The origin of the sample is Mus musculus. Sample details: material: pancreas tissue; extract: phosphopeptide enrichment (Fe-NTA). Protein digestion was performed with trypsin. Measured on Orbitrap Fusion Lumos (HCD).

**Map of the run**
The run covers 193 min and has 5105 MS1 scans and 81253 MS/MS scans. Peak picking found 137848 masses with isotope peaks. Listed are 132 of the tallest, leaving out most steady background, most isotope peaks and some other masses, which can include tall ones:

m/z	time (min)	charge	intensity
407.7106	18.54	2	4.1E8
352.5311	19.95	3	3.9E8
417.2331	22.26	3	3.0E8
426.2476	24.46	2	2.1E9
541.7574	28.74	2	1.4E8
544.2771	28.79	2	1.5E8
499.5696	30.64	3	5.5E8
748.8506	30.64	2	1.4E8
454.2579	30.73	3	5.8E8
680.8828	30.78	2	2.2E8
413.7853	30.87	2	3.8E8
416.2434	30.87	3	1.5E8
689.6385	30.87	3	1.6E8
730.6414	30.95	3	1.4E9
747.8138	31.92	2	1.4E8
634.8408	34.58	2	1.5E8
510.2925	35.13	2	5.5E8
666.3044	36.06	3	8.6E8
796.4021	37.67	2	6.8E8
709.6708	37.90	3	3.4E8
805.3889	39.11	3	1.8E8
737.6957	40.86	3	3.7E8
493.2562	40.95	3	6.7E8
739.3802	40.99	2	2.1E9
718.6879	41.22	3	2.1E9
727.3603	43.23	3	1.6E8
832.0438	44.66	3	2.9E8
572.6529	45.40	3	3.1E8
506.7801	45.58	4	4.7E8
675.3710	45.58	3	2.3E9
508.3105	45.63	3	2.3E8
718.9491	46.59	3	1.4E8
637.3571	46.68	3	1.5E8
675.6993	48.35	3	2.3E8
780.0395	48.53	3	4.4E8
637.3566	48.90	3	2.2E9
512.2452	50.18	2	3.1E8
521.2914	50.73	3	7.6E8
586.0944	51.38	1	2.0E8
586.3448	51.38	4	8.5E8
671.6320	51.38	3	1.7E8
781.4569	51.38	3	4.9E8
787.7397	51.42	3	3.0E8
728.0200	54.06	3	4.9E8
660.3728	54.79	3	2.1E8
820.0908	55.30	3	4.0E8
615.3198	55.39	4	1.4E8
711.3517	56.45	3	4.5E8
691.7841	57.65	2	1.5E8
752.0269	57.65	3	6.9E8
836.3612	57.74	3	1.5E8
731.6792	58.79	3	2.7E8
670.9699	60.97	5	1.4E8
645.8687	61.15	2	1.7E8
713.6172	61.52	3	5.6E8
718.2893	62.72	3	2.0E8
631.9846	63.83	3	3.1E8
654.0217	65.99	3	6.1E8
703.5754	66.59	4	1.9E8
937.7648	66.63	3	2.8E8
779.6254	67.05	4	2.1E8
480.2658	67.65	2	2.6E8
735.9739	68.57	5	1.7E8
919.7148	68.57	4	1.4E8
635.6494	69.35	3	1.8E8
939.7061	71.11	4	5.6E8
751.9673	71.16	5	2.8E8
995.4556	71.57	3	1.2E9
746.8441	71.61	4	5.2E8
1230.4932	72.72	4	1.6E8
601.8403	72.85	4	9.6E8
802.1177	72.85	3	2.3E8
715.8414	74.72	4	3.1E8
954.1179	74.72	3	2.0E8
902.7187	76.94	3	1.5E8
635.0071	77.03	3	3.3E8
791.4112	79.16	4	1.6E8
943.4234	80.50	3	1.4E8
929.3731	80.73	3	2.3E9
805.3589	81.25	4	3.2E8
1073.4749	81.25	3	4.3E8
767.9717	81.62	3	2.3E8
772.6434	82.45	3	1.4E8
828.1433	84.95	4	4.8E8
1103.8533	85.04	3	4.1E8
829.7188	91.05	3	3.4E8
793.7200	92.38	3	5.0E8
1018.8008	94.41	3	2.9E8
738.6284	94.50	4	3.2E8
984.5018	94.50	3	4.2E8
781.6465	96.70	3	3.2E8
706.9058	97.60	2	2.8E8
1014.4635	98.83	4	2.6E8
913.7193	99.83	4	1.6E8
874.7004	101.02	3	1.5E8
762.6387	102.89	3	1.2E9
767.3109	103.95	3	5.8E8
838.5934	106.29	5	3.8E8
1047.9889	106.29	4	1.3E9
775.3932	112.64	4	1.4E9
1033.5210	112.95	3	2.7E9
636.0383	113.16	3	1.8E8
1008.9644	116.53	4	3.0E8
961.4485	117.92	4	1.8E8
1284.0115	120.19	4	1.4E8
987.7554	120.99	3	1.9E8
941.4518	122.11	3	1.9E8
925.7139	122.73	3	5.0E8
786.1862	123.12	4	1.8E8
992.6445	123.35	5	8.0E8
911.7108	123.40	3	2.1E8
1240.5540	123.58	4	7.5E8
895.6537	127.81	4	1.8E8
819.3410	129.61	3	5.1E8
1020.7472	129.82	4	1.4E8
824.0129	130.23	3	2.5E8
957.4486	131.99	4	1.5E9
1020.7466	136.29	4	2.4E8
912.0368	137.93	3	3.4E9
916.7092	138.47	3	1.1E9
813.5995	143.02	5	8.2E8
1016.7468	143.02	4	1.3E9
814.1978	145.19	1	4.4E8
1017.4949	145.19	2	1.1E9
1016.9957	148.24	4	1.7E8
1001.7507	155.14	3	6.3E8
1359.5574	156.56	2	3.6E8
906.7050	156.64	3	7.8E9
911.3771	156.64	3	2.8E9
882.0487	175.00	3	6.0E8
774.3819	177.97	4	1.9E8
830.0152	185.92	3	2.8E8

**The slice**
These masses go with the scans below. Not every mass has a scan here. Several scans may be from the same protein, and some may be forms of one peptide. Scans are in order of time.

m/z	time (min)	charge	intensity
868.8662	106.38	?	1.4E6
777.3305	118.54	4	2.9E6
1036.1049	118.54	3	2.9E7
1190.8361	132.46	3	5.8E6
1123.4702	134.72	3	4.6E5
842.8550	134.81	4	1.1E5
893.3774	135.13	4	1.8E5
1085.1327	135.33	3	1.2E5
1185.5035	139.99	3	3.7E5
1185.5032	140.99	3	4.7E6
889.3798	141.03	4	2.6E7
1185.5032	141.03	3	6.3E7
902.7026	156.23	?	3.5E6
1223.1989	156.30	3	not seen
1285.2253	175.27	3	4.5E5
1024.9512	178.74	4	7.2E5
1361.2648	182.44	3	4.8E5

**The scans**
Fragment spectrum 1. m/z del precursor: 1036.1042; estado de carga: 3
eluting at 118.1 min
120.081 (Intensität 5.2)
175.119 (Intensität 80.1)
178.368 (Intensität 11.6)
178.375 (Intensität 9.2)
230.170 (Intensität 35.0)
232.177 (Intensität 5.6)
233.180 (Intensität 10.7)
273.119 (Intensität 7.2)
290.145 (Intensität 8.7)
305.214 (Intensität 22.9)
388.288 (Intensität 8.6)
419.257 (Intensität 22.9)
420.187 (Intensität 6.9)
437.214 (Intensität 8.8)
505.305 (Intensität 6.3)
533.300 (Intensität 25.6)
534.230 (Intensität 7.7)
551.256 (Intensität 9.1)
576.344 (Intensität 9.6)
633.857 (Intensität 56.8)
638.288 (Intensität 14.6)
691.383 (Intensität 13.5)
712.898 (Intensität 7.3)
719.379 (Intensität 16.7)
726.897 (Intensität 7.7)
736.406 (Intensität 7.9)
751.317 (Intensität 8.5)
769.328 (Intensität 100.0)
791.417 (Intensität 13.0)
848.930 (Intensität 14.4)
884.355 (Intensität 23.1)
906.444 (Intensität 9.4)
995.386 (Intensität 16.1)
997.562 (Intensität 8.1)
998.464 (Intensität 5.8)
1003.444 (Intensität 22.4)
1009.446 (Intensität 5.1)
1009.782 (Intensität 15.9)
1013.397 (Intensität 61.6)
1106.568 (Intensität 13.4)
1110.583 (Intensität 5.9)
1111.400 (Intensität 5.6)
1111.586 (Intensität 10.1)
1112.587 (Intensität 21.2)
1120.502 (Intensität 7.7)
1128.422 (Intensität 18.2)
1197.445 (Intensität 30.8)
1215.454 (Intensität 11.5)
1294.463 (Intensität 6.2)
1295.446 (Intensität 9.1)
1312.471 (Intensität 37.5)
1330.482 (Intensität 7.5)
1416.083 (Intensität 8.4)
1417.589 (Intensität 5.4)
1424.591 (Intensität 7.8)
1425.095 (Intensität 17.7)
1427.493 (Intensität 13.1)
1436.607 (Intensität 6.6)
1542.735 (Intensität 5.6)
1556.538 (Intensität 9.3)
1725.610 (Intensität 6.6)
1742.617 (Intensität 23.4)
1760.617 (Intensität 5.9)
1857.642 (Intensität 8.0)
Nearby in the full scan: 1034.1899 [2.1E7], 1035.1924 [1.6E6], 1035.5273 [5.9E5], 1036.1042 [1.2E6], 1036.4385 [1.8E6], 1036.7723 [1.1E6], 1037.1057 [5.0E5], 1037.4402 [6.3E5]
Proposed peptide: [TMTpro]-NNWK[TMTpro]DWEDDS[Phospho]DEDMSNFDR (prob. 99%)
Protein: Prostaglandin E synthase 3 (Ptges3, Q9R0Q7)
Annotation:
  175.119 y1
  290.145 y2
  437.214 y3
  551.256 y4
  638.288 y5
  769.328 y6
  884.355 y7
  1013.397 y8
  1128.422 y9
  419.257 b1
  533.300 b2
  719.379 b3
  576.344 b4++
  633.857 b5++
  726.897 b6++
  791.417 b7++
  848.930 b8++
  906.444 b9++
  273.119 y2-NH3
  420.187 y3-NH3
  534.230 y4-NH3
  751.317 y6-H2O
  995.386 y8-H2O
  1111.400 y9-NH3
  1197.445 y10-H3PO4
  1312.471 y11-H3PO4
  1427.493 y12-H3PO4
  1556.538 y13-H3PO4
  1742.617 y14-H3PO4
  1857.642 y15-H3PO4
  998.464 b11-H3PO4++
  1120.502 b13-H3PO4++
  505.305 a2
  691.383 a3
  1003.444 prec-H3PO4+++
  120.081 imm F
  305.214 intact tag

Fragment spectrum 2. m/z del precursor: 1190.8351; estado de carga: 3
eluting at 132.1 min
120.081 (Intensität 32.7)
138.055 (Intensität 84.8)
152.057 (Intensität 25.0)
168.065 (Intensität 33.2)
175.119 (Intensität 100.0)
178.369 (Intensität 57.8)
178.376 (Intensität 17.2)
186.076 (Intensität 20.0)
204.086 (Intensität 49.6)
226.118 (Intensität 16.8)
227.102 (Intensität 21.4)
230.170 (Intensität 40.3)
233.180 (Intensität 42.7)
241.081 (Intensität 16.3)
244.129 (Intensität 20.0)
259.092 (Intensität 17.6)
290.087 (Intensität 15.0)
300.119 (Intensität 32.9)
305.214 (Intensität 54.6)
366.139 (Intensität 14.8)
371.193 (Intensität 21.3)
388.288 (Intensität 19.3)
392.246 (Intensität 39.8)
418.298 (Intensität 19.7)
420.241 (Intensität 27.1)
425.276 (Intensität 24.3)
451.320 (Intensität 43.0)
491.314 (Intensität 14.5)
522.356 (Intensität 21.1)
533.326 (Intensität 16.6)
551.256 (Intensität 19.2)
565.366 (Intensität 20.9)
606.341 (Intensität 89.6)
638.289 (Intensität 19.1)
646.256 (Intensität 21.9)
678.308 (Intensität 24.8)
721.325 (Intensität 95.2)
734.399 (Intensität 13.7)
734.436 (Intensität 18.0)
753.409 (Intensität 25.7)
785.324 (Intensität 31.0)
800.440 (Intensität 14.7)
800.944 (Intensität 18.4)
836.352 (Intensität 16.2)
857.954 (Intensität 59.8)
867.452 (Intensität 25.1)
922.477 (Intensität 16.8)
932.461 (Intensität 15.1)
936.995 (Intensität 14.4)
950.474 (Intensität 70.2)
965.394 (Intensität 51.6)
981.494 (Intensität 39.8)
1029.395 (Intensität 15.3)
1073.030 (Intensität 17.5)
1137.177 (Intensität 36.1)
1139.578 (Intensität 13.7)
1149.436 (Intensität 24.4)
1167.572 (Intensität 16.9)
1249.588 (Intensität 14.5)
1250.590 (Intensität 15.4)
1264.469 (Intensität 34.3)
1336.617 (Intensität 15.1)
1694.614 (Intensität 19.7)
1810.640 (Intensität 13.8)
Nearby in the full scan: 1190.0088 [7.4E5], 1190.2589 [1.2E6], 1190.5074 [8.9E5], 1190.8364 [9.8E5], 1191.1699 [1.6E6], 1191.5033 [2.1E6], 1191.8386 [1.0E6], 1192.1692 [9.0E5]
Compared with scan 1, this peptide measures about 464.19 Da heavier. Recurring here: that scan's y1, y4 and y5.
Proposed peptide: [TMTpro]-SVDFNNWK[TMTpro]DWEDDS[Phospho]DEDM[Oxidation]SNFDR (prob. 99%)
Protein: Prostaglandin E synthase 3 (Ptges3, Q9R0Q7)
Annotation:
  175.119 y1
  551.256 y4
  638.289 y5
  785.324 y6
  1029.395 y8
  392.246 b1
  491.314 b2
  606.341 b3
  753.409 b4
  867.452 b5
  981.494 b6
  1167.572 b7
  800.440 b8++
  857.954 b9++
  1073.030 b12++
  721.325 y6-CH4SO
  836.352 y7-CH4SO
  965.394 y8-CH4SO
  1139.578 a7
  120.081 imm F
  305.214 intact tag
  800.944 b8++ iso1

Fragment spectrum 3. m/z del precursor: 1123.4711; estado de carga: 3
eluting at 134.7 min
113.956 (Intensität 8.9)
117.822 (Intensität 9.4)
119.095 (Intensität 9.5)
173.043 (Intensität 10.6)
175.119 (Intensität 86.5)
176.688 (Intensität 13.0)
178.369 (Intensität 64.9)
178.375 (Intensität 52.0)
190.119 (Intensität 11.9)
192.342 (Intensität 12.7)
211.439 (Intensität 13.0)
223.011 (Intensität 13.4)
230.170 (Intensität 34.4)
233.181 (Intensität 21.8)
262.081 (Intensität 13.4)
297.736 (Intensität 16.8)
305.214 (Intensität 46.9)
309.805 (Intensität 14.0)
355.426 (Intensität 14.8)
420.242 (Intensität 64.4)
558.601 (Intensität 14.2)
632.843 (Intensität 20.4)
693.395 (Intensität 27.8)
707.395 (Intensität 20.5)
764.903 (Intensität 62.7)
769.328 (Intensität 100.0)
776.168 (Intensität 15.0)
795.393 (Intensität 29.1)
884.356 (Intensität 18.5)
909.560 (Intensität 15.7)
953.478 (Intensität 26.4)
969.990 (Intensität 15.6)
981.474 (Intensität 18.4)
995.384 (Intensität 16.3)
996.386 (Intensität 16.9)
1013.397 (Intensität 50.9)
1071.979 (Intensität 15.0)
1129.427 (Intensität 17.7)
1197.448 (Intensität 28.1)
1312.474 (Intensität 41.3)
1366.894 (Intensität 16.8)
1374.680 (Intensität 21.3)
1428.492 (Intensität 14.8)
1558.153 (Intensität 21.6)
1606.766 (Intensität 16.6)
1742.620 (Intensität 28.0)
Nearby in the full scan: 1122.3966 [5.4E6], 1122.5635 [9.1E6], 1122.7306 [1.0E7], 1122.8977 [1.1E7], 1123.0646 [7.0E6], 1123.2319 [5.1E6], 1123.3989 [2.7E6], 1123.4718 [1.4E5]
Compared with scan 1, this peptide measures about 262.10 Da heavier. Shared peaks include scan 1's y1, y6, y7 and y8. Shifted by that mass, divided by the ion's charge: scan 1's b2 to 795.393 (b4 here), b3 to 981.474 (b5 here), b4++ to 707.395 (b6++ here), b5++ to 764.903 (b7++ here).
Proposed peptide: [TMTpro]-DFNNWK[TMTpro]DWEDDS[Phospho]DEDMSNFDR (prob. 99%)
Protein: Prostaglandin E synthase 3 (Ptges3, Q9R0Q7)
Annotation:
  175.119 y1
  769.328 y6
  884.356 y7
  1013.397 y8
  420.242 b1
  795.393 b4
  981.474 b5
  707.395 b6++
  764.903 b7++
  995.384 y8-H2O
  1197.448 y10-H3PO4
  1312.474 y11-H3PO4
  1742.620 y14-H3PO4
  953.478 a5
  305.214 intact tag
  996.386 y8-H2O iso1

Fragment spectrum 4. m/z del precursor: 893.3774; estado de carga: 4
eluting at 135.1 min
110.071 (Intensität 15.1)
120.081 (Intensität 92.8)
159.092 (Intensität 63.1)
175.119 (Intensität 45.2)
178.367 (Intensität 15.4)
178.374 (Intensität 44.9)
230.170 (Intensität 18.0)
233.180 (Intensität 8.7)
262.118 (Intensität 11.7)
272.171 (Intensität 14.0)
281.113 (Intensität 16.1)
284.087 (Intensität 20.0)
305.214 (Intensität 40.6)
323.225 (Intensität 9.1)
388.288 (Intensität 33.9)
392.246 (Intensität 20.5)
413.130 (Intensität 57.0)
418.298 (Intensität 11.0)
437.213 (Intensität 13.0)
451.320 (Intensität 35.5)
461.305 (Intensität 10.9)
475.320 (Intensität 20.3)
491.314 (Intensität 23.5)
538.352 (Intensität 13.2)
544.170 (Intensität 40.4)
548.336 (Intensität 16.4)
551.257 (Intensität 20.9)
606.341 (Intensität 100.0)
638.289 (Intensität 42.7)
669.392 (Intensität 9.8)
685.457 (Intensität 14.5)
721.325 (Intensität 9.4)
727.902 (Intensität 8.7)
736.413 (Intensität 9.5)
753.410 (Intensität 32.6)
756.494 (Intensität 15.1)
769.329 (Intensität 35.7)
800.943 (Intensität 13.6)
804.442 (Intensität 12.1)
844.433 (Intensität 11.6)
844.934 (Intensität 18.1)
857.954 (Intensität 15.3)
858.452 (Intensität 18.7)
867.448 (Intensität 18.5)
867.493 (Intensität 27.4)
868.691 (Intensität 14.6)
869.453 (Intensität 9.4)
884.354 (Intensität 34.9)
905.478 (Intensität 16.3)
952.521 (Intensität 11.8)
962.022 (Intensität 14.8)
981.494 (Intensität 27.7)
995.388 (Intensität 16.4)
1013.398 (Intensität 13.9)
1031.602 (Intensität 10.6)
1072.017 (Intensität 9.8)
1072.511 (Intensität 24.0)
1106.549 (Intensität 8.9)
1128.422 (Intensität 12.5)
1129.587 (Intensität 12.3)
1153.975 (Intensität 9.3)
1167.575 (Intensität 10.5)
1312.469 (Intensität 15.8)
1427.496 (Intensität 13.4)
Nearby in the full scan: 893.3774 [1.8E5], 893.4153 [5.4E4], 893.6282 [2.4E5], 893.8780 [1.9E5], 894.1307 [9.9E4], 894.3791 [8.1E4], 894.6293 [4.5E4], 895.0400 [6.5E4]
The same neutral mass as scan 2, at another charge, but 3 min later. A modification may sit on another residue here, which would move the fragments between the two sites. Recurring here: that scan's b4, b5, b6, b7, b9++, y1, y4 and y5.
Proposed peptide: [TMTpro]-SVDFNNWK[TMTpro]DW[Oxidation]EDDS[Phospho]DEDMSNFDR (prob. 98%)
Protein: Prostaglandin E synthase 3 (Ptges3, Q9R0Q7)
Annotation:
  175.119 y1
  437.213 y3
  551.257 y4
  638.289 y5
  769.329 y6
  884.354 y7
  1013.398 y8
  1128.422 y9
  392.246 b1
  491.314 b2
  606.341 b3
  753.410 b4
  867.448 b5
  981.494 b6
  1167.575 b7
  857.954 b9++
  995.388 y8-H2O
  1312.469 y11-H3PO4
  1427.496 y12-H3PO4
  1072.017 b12-H2O++
  1072.511 b12-NH3++
  262.118 int(FN)
  548.336 int(K[TMTpro]D)
  120.081 imm F
  159.092 imm W
  305.214 intact tag
  858.452 b9++ iso1

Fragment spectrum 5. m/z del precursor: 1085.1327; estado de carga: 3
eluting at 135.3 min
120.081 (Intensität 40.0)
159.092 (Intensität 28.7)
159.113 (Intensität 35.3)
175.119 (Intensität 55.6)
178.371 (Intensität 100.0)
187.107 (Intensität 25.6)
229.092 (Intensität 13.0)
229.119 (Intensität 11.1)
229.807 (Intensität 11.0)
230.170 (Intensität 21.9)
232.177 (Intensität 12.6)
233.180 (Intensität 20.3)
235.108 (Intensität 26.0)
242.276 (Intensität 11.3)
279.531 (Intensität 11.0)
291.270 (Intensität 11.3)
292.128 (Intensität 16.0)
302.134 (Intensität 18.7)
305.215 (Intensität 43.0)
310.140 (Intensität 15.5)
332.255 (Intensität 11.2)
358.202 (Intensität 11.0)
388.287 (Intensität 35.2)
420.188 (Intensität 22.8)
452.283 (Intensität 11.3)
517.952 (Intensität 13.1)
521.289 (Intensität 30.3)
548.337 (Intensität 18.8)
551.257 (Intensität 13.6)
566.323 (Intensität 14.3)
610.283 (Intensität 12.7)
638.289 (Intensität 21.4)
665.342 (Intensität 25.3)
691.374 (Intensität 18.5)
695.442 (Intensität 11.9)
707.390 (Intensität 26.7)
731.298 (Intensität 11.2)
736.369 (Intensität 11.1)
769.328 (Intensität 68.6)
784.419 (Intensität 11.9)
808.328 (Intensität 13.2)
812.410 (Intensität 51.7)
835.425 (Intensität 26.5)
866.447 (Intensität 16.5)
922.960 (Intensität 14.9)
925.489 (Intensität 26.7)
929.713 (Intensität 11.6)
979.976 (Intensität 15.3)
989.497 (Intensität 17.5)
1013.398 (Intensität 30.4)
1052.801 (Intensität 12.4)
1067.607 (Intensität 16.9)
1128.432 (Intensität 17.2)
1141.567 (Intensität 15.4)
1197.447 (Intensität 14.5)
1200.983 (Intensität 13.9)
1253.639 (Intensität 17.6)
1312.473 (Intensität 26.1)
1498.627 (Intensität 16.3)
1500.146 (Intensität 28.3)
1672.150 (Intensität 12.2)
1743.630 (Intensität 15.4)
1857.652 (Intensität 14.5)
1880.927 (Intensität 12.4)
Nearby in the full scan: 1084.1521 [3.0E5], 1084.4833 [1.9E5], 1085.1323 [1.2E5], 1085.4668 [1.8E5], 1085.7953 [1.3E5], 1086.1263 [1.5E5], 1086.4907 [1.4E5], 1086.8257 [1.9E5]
Relative to scan 3, this peptide measures about 115.02 Da lighter. The peaks in common include that scan's y1, y6 and y8. Shifted by that mass, divided by the ion's charge: that scan's b5 to 866.447 (b4 here), b7++ to 707.390 (b6++ here).
Proposed peptide: [TMTpro]-FNNWK[TMTpro]DWEDDS[Phospho]DEDMSNFDR (prob. 99%)
Protein: Prostaglandin E synthase 3 (Ptges3, Q9R0Q7)
Annotation:
  175.119 y1
  551.257 y4
  638.289 y5
  769.328 y6
  1013.398 y8
  1128.432 y9
  452.283 b1
  566.323 b2
  866.447 b4
  707.390 b6++
  979.976 b10++
  420.188 y3-NH3
  1197.447 y10-H3PO4
  1312.473 y11-H3PO4
  1857.652 y15-H3PO4
  120.081 imm F
  159.092 imm W
  305.215 intact tag

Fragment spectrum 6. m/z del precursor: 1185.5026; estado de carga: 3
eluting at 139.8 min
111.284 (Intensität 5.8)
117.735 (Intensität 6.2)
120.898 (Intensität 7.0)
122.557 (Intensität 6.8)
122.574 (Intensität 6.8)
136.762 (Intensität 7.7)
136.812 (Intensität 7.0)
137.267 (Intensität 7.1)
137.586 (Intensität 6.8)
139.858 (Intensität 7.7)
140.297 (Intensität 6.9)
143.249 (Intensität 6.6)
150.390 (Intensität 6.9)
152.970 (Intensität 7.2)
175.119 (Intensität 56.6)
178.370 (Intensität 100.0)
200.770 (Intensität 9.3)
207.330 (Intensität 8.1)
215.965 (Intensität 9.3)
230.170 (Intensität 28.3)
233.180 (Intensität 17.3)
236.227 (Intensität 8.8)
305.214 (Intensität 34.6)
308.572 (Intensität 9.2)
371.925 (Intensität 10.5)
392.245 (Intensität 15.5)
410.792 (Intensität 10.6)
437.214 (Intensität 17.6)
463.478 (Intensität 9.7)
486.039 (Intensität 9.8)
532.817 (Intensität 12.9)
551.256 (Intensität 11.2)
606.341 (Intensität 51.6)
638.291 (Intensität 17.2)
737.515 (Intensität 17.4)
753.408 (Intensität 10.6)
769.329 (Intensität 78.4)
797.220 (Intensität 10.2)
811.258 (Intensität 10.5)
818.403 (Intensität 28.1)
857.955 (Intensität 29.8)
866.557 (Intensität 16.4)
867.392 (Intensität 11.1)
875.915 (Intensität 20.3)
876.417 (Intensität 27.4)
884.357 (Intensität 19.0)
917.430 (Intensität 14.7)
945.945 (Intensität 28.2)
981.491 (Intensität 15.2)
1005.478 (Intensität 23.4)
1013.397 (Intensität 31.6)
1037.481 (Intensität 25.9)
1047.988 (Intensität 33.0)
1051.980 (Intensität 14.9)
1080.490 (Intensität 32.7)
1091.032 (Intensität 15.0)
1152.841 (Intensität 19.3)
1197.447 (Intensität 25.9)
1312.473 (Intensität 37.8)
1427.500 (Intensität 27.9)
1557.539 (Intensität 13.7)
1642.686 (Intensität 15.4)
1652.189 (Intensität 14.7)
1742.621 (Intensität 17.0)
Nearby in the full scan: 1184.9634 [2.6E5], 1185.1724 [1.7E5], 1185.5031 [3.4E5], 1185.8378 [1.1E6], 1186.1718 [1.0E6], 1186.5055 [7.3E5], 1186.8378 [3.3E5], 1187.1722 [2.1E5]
Against scan 4, the neutral mass is about 15.99 Da lighter. The peaks in common include scan 4's b9++, y1, y3, y4, y5, y6, y7 and y8.
Proposed peptide: [TMTpro]-SVDFNNWK[TMTpro]DWEDDS[Phospho]DEDMSNFDR (prob. 99%)
Protein: Prostaglandin E synthase 3 (Ptges3, Q9R0Q7)
Annotation:
  175.119 y1
  437.214 y3
  551.256 y4
  638.291 y5
  769.329 y6
  884.357 y7
  1013.397 y8
  392.245 b1
  606.341 b3
  753.408 b4
  981.491 b6
  857.955 b9++
  1197.447 y10-H3PO4
  1312.473 y11-H3PO4
  1427.500 y12-H3PO4
  1742.621 y14-H3PO4
  1152.841 prec-H3PO4+++
  305.214 intact tag

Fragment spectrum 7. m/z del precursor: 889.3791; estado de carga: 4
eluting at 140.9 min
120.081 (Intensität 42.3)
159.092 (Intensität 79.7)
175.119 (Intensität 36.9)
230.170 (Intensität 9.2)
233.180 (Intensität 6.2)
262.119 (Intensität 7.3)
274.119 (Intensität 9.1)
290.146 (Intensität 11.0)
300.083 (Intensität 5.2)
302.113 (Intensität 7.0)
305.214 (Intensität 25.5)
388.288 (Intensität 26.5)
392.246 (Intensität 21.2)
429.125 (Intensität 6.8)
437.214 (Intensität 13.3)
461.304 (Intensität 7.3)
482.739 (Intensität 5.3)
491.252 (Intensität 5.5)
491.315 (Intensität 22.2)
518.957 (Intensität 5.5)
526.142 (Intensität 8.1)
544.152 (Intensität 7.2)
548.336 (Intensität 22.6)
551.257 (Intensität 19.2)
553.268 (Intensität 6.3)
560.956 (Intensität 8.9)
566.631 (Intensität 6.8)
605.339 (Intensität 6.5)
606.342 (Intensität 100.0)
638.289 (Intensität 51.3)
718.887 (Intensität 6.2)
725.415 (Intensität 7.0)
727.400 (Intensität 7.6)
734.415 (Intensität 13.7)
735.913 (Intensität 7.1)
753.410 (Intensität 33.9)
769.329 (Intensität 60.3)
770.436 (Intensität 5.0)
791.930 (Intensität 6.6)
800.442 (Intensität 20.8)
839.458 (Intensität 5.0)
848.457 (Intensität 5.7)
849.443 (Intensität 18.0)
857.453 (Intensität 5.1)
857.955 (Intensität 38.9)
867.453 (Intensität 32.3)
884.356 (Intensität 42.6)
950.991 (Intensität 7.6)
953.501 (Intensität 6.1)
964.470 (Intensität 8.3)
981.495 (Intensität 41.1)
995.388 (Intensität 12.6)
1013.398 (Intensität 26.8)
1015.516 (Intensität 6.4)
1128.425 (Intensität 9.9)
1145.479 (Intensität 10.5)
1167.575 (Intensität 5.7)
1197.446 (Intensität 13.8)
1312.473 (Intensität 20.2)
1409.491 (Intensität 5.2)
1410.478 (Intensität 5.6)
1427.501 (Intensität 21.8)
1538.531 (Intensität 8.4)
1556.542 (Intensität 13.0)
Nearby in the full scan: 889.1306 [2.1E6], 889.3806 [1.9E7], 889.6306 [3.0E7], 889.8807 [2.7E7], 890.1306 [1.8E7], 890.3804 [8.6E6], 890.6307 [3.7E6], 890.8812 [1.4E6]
Same neutral mass as scan 6, at another charge. Shared peaks include that scan's b9++, y1, y3, y4, y5, y6, y7 and y8.
Proposed peptide: [TMTpro]-SVDFNNWK[TMTpro]DWEDDS[Phospho]DEDMSNFDR (prob. 99%)
Protein: Prostaglandin E synthase 3 (Ptges3, Q9R0Q7)
Annotation:
  175.119 y1
  290.146 y2
  437.214 y3
  551.257 y4
  638.289 y5
  769.329 y6
  884.356 y7
  1013.398 y8
  1128.425 y9
  392.246 b1
  491.315 b2
  606.342 b3
  753.410 b4
  867.453 b5
  981.495 b6
  1167.575 b7
  800.442 b8++
  857.955 b9++
  950.991 b10++
  1015.516 b11++
  995.388 y8-H2O
  1197.446 y10-H3PO4
  1312.473 y11-H3PO4
  1427.501 y12-H3PO4
  1556.542 y13-H3PO4
  1145.479 y16-H3PO4++
  849.443 b5-H2O
  964.470 b6-NH3
  791.930 b8-NH3++
  725.415 a4
  839.458 a5
  953.501 a6
  262.119 int(FN)
  274.119 int(DW-CO)
  302.113 int(DW)
  548.336 int(K[TMTpro]D)
  734.415 int(WK[TMTpro]D)
  848.457 int(NWK[TMTpro]D)
  120.081 imm F
  159.092 imm W
  305.214 intact tag

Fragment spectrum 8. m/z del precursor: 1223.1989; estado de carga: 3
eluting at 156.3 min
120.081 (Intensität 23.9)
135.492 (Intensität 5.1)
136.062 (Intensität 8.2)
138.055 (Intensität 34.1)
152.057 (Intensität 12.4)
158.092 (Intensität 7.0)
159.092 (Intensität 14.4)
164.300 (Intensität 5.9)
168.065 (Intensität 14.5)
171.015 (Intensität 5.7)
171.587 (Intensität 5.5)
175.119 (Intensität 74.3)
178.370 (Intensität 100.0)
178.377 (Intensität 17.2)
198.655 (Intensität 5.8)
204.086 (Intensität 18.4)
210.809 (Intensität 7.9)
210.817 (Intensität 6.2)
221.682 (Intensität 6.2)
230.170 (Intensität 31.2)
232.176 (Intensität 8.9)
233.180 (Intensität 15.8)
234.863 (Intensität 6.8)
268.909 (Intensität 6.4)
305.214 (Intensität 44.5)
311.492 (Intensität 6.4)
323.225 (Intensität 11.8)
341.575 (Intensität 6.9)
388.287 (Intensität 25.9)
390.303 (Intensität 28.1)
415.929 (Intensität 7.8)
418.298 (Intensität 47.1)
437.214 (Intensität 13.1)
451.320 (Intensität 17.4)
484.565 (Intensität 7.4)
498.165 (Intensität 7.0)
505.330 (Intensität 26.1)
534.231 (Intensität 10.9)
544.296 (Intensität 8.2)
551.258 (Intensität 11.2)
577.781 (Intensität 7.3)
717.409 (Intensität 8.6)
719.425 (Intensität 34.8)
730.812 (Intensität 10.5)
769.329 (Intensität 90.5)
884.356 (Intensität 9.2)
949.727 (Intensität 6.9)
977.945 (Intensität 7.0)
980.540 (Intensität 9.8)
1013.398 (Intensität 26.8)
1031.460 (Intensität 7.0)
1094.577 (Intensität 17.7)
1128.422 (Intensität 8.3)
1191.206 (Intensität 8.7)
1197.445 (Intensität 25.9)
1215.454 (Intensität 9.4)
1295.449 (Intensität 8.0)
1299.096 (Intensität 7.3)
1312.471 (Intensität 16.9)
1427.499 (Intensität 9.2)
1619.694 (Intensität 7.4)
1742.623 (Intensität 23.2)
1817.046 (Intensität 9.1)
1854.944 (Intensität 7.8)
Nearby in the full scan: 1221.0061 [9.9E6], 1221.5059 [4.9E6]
Compared with scan 7, the neutral mass is about 113.09 Da heavier. Shared peaks include that scan's y1, y3, y4, y6, y7, y8 and y9. Shifted by that mass: scan 7's b1 to 505.330 (b2 here), b3 to 719.425 (b4 here), b5 to 980.540 (b6 here), b6 to 1094.577 (b7 here).
Proposed peptide: [TMTpro]-LSVDFNNWK[TMTpro]DWEDDS[Phospho]DEDMSNFDR (prob. 99%)
Protein: Prostaglandin E synthase 3 (Ptges3, Q9R0Q7)
Annotation:
  175.119 y1
  437.214 y3
  551.258 y4
  769.329 y6
  884.356 y7
  1013.398 y8
  1128.422 y9
  418.298 b1
  505.330 b2
  719.425 b4
  980.540 b6
  1094.577 b7
  158.092 y1-NH3
  534.231 y4-NH3
  1197.445 y10-H3PO4
  1312.471 y11-H3PO4
  1427.499 y12-H3PO4
  1742.623 y14-H3PO4
  390.303 a1
  120.081 imm F
  159.092 imm W
  305.214 intact tag

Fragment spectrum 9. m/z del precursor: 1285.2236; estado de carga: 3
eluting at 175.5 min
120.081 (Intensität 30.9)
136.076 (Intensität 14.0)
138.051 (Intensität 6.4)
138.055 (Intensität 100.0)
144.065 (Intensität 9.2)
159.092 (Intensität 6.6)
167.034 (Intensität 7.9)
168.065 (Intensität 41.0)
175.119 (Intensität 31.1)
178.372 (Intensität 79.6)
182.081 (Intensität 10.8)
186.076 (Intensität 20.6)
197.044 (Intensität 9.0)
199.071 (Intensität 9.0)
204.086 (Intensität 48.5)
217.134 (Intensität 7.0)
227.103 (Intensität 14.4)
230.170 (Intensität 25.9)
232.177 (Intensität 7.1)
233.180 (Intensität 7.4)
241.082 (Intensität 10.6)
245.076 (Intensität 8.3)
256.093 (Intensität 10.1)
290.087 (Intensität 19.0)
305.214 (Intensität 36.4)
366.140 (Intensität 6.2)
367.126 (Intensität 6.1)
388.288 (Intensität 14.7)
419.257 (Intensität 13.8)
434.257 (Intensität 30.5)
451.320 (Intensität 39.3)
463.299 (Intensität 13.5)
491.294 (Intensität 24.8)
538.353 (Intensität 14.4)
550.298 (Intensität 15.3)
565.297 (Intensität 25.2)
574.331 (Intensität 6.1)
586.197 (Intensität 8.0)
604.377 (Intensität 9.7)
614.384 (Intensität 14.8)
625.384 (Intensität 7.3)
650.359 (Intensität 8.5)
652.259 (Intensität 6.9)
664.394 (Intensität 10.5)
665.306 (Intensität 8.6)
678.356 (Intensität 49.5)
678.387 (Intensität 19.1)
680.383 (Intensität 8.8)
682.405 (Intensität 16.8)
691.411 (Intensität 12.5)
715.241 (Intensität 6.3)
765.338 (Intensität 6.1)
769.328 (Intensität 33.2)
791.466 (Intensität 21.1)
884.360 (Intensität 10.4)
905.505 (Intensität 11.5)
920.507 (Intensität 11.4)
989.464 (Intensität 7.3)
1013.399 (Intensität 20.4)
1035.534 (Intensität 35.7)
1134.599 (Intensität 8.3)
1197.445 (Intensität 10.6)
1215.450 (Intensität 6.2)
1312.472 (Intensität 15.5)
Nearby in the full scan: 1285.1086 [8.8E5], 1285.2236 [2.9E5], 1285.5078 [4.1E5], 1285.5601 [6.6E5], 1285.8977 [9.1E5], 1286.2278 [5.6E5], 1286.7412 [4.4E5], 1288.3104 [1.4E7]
Compared with scan 8, this peptide measures about 186.07 Da heavier. The peaks in common include that scan's y1, y6, y7 and y8. Shifted by that mass: that scan's b1 to 604.377 (b2 here), b2 to 691.411 (b3 here), b4 to 905.505 (b5 here).
Proposed peptide: [TMTpro]-WLSVDFNNWK[TMTpro]DWEDDS[Phospho]DEDMSNFDR (prob. 90%)
Protein: Prostaglandin E synthase 3 (Ptges3, Q9R0Q7)
Annotation:
  175.119 y1
  769.328 y6
  884.360 y7
  1013.399 y8
  491.294 b1
  604.377 b2
  691.411 b3
  905.505 b5
  1197.445 y10-H3PO4
  1312.472 y11-H3PO4
  463.299 a1
  120.081 imm F
  159.092 imm W
  305.214 intact tag

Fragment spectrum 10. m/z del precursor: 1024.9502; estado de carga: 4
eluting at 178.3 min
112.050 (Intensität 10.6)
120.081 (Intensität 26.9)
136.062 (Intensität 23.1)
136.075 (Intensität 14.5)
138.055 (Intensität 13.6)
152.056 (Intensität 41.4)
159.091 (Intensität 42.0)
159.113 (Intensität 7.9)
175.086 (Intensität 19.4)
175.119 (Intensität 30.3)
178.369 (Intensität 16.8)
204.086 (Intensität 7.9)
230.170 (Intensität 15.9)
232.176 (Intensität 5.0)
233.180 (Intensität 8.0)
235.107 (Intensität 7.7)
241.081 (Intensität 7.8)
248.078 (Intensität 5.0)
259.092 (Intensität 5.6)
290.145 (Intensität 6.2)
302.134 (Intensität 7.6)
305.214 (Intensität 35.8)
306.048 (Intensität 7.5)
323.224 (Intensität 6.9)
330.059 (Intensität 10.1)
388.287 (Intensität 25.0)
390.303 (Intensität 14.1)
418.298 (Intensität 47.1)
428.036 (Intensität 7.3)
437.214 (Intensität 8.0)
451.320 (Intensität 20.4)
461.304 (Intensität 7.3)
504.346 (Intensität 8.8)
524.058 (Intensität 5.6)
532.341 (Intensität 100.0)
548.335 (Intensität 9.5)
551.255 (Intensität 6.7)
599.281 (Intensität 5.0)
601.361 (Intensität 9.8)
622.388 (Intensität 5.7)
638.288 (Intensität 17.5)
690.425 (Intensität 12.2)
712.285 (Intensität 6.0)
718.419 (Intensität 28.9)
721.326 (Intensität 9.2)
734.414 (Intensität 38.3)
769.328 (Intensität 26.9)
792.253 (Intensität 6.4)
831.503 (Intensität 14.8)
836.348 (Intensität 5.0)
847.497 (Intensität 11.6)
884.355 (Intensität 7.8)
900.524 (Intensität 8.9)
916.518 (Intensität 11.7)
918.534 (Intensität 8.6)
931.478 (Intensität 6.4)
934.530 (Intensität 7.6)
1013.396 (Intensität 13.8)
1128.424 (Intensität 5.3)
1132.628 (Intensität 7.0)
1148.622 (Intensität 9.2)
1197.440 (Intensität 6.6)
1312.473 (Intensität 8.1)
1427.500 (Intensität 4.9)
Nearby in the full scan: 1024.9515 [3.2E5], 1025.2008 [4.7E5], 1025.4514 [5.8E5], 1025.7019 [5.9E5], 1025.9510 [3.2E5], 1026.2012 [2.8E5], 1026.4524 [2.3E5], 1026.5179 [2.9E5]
Proposed peptide: [TMTpro]-LNWLSVDFNNW[Oxidation]K[TMTpro]DWEDDS[Phospho]DEDMSNFDR (prob. 35%) / [TMTpro]-LNWLSVDFNNWK[TMTpro]DW[Oxidation]EDDS[Phospho]DEDMSNFDR (prob. 30%) / [TMTpro]-LNW[Oxidation]LSVDFNNWK[TMTpro]DWEDDS[Phospho]DEDMSNFDR (prob. 30%)
The site of the modification is ambiguous.
Protein: Prostaglandin E synthase 3 (Ptges3, Q9R0Q7)
Annotation (top candidate):
  175.119 y1
  290.145 y2
  437.214 y3
  551.255 y4
  638.288 y5
  769.328 y6
  884.355 y7
  1013.396 y8
  1128.424 y9
  418.298 b1
  532.341 b2
  718.419 b3
  831.503 b4
  918.534 b5
  1132.628 b7
  1197.440 y10-H3PO4
  1312.473 y11-H3PO4
  1427.500 y12-H3PO4
  900.524 b5-H2O
  390.303 a1
  504.346 a2
  690.425 a3
  302.134 int(SVD)
  548.335 int(K[TMTpro]D)
  734.414 int(K[TMTpro]DW)
  120.081 imm F
  159.091 imm W
  305.214 intact tag

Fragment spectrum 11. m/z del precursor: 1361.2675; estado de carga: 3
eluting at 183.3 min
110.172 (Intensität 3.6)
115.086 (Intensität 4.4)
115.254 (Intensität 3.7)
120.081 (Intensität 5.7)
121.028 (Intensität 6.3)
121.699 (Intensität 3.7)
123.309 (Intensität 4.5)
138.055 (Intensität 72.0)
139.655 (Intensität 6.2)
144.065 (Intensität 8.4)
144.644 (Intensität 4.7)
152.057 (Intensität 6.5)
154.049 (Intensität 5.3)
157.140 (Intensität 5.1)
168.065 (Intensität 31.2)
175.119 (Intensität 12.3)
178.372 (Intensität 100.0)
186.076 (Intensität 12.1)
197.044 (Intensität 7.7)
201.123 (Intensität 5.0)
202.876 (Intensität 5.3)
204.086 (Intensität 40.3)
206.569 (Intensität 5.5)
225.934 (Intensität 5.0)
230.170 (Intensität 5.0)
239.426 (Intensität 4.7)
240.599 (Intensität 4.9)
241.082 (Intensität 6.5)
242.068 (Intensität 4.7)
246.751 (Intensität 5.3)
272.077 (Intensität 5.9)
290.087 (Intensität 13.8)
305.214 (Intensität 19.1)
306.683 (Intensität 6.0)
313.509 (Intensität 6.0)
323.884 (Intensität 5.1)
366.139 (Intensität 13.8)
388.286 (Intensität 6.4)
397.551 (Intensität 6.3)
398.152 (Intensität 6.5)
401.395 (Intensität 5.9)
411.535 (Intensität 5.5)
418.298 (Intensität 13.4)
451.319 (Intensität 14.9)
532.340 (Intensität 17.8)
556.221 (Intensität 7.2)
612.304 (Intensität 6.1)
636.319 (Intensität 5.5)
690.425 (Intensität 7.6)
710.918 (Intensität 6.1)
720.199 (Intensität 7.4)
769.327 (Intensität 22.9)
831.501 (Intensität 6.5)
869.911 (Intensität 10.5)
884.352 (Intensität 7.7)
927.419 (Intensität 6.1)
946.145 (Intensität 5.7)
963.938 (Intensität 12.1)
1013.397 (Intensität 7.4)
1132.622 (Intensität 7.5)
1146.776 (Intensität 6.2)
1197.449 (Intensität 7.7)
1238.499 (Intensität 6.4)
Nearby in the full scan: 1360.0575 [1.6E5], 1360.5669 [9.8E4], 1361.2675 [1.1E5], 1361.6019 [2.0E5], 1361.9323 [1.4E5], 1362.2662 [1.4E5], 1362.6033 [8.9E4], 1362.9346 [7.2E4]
Proposed peptide: [TMTpro]-LNWLSVDFNNWK[TMTpro]DWEDDS[Phospho]DEDMSNFDR as its M+1 isotope (prob. 80%) / [TMTpro]-LNWLS[Phospho]VDFNNWK[TMTpro]DWEDDSDEDMSNFDR as its M+1 isotope (prob. 5%) / other (prob. 15%)
The site of the modification is ambiguous.
Protein: Prostaglandin E synthase 3 (Ptges3, Q9R0Q7)
Annotation (top candidate):
  175.119 y1
  769.327 y6
  884.352 y7
  1013.397 y8
  418.298 b1
  532.340 b2
  831.501 b4
  1132.622 b7
  1197.449 y10-H3PO4
  690.425 a3
  120.081 imm F
  305.214 intact tag

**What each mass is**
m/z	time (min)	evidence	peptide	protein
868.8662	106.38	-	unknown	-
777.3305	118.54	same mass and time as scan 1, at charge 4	[TMTpro]-NNWK[TMTpro]DWEDDS[Phospho]DEDMSNFDR	Ptges3
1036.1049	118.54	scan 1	[TMTpro]-NNWK[TMTpro]DWEDDS[Phospho]DEDMSNFDR	Ptges3
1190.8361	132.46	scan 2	[TMTpro]-SVDFNNWK[TMTpro]DWEDDS[Phospho]DEDM[Oxidation]SNFDR	Ptges3
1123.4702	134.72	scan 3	[TMTpro]-DFNNWK[TMTpro]DWEDDS[Phospho]DEDMSNFDR	Ptges3
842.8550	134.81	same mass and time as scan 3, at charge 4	[TMTpro]-DFNNWK[TMTpro]DWEDDS[Phospho]DEDMSNFDR	Ptges3
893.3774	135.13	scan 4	[TMTpro]-SVDFNNWK[TMTpro]DW[Oxidation]EDDS[Phospho]DEDMSNFDR	Ptges3
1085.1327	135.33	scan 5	[TMTpro]-FNNWK[TMTpro]DWEDDS[Phospho]DEDMSNFDR	Ptges3
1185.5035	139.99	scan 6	[TMTpro]-SVDFNNWK[TMTpro]DWEDDS[Phospho]DEDMSNFDR	Ptges3
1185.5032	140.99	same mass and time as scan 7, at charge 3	[TMTpro]-SVDFNNWK[TMTpro]DWEDDS[Phospho]DEDMSNFDR	Ptges3
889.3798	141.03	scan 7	[TMTpro]-SVDFNNWK[TMTpro]DWEDDS[Phospho]DEDMSNFDR	Ptges3
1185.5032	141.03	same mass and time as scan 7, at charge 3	[TMTpro]-SVDFNNWK[TMTpro]DWEDDS[Phospho]DEDMSNFDR	Ptges3
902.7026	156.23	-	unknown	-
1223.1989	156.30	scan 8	[TMTpro]-LSVDFNNWK[TMTpro]DWEDDS[Phospho]DEDMSNFDR	Ptges3
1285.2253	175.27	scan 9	[TMTpro]-WLSVDFNNWK[TMTpro]DWEDDS[Phospho]DEDMSNFDR	Ptges3
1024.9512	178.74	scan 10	[TMTpro]-LNWLSVDFNNW[Oxidation]K[TMTpro]DWEDDS[Phospho]DEDMSNFDR (site uncertain)	Ptges3
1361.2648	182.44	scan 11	[TMTpro]-LNWLSVDFNNWK[TMTpro]DWEDDS[Phospho]DEDMSNFDR as its M+1 isotope (site uncertain)	Ptges3

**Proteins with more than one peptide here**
- Scans 1, 2, 3, 4, 5, 6, 7, 8, 9, 10 and 11: 7 peptides of Prostaglandin E synthase 3 (Ptges3, Q9R0Q7). These scans cover residues 96-122 of its 160 residues.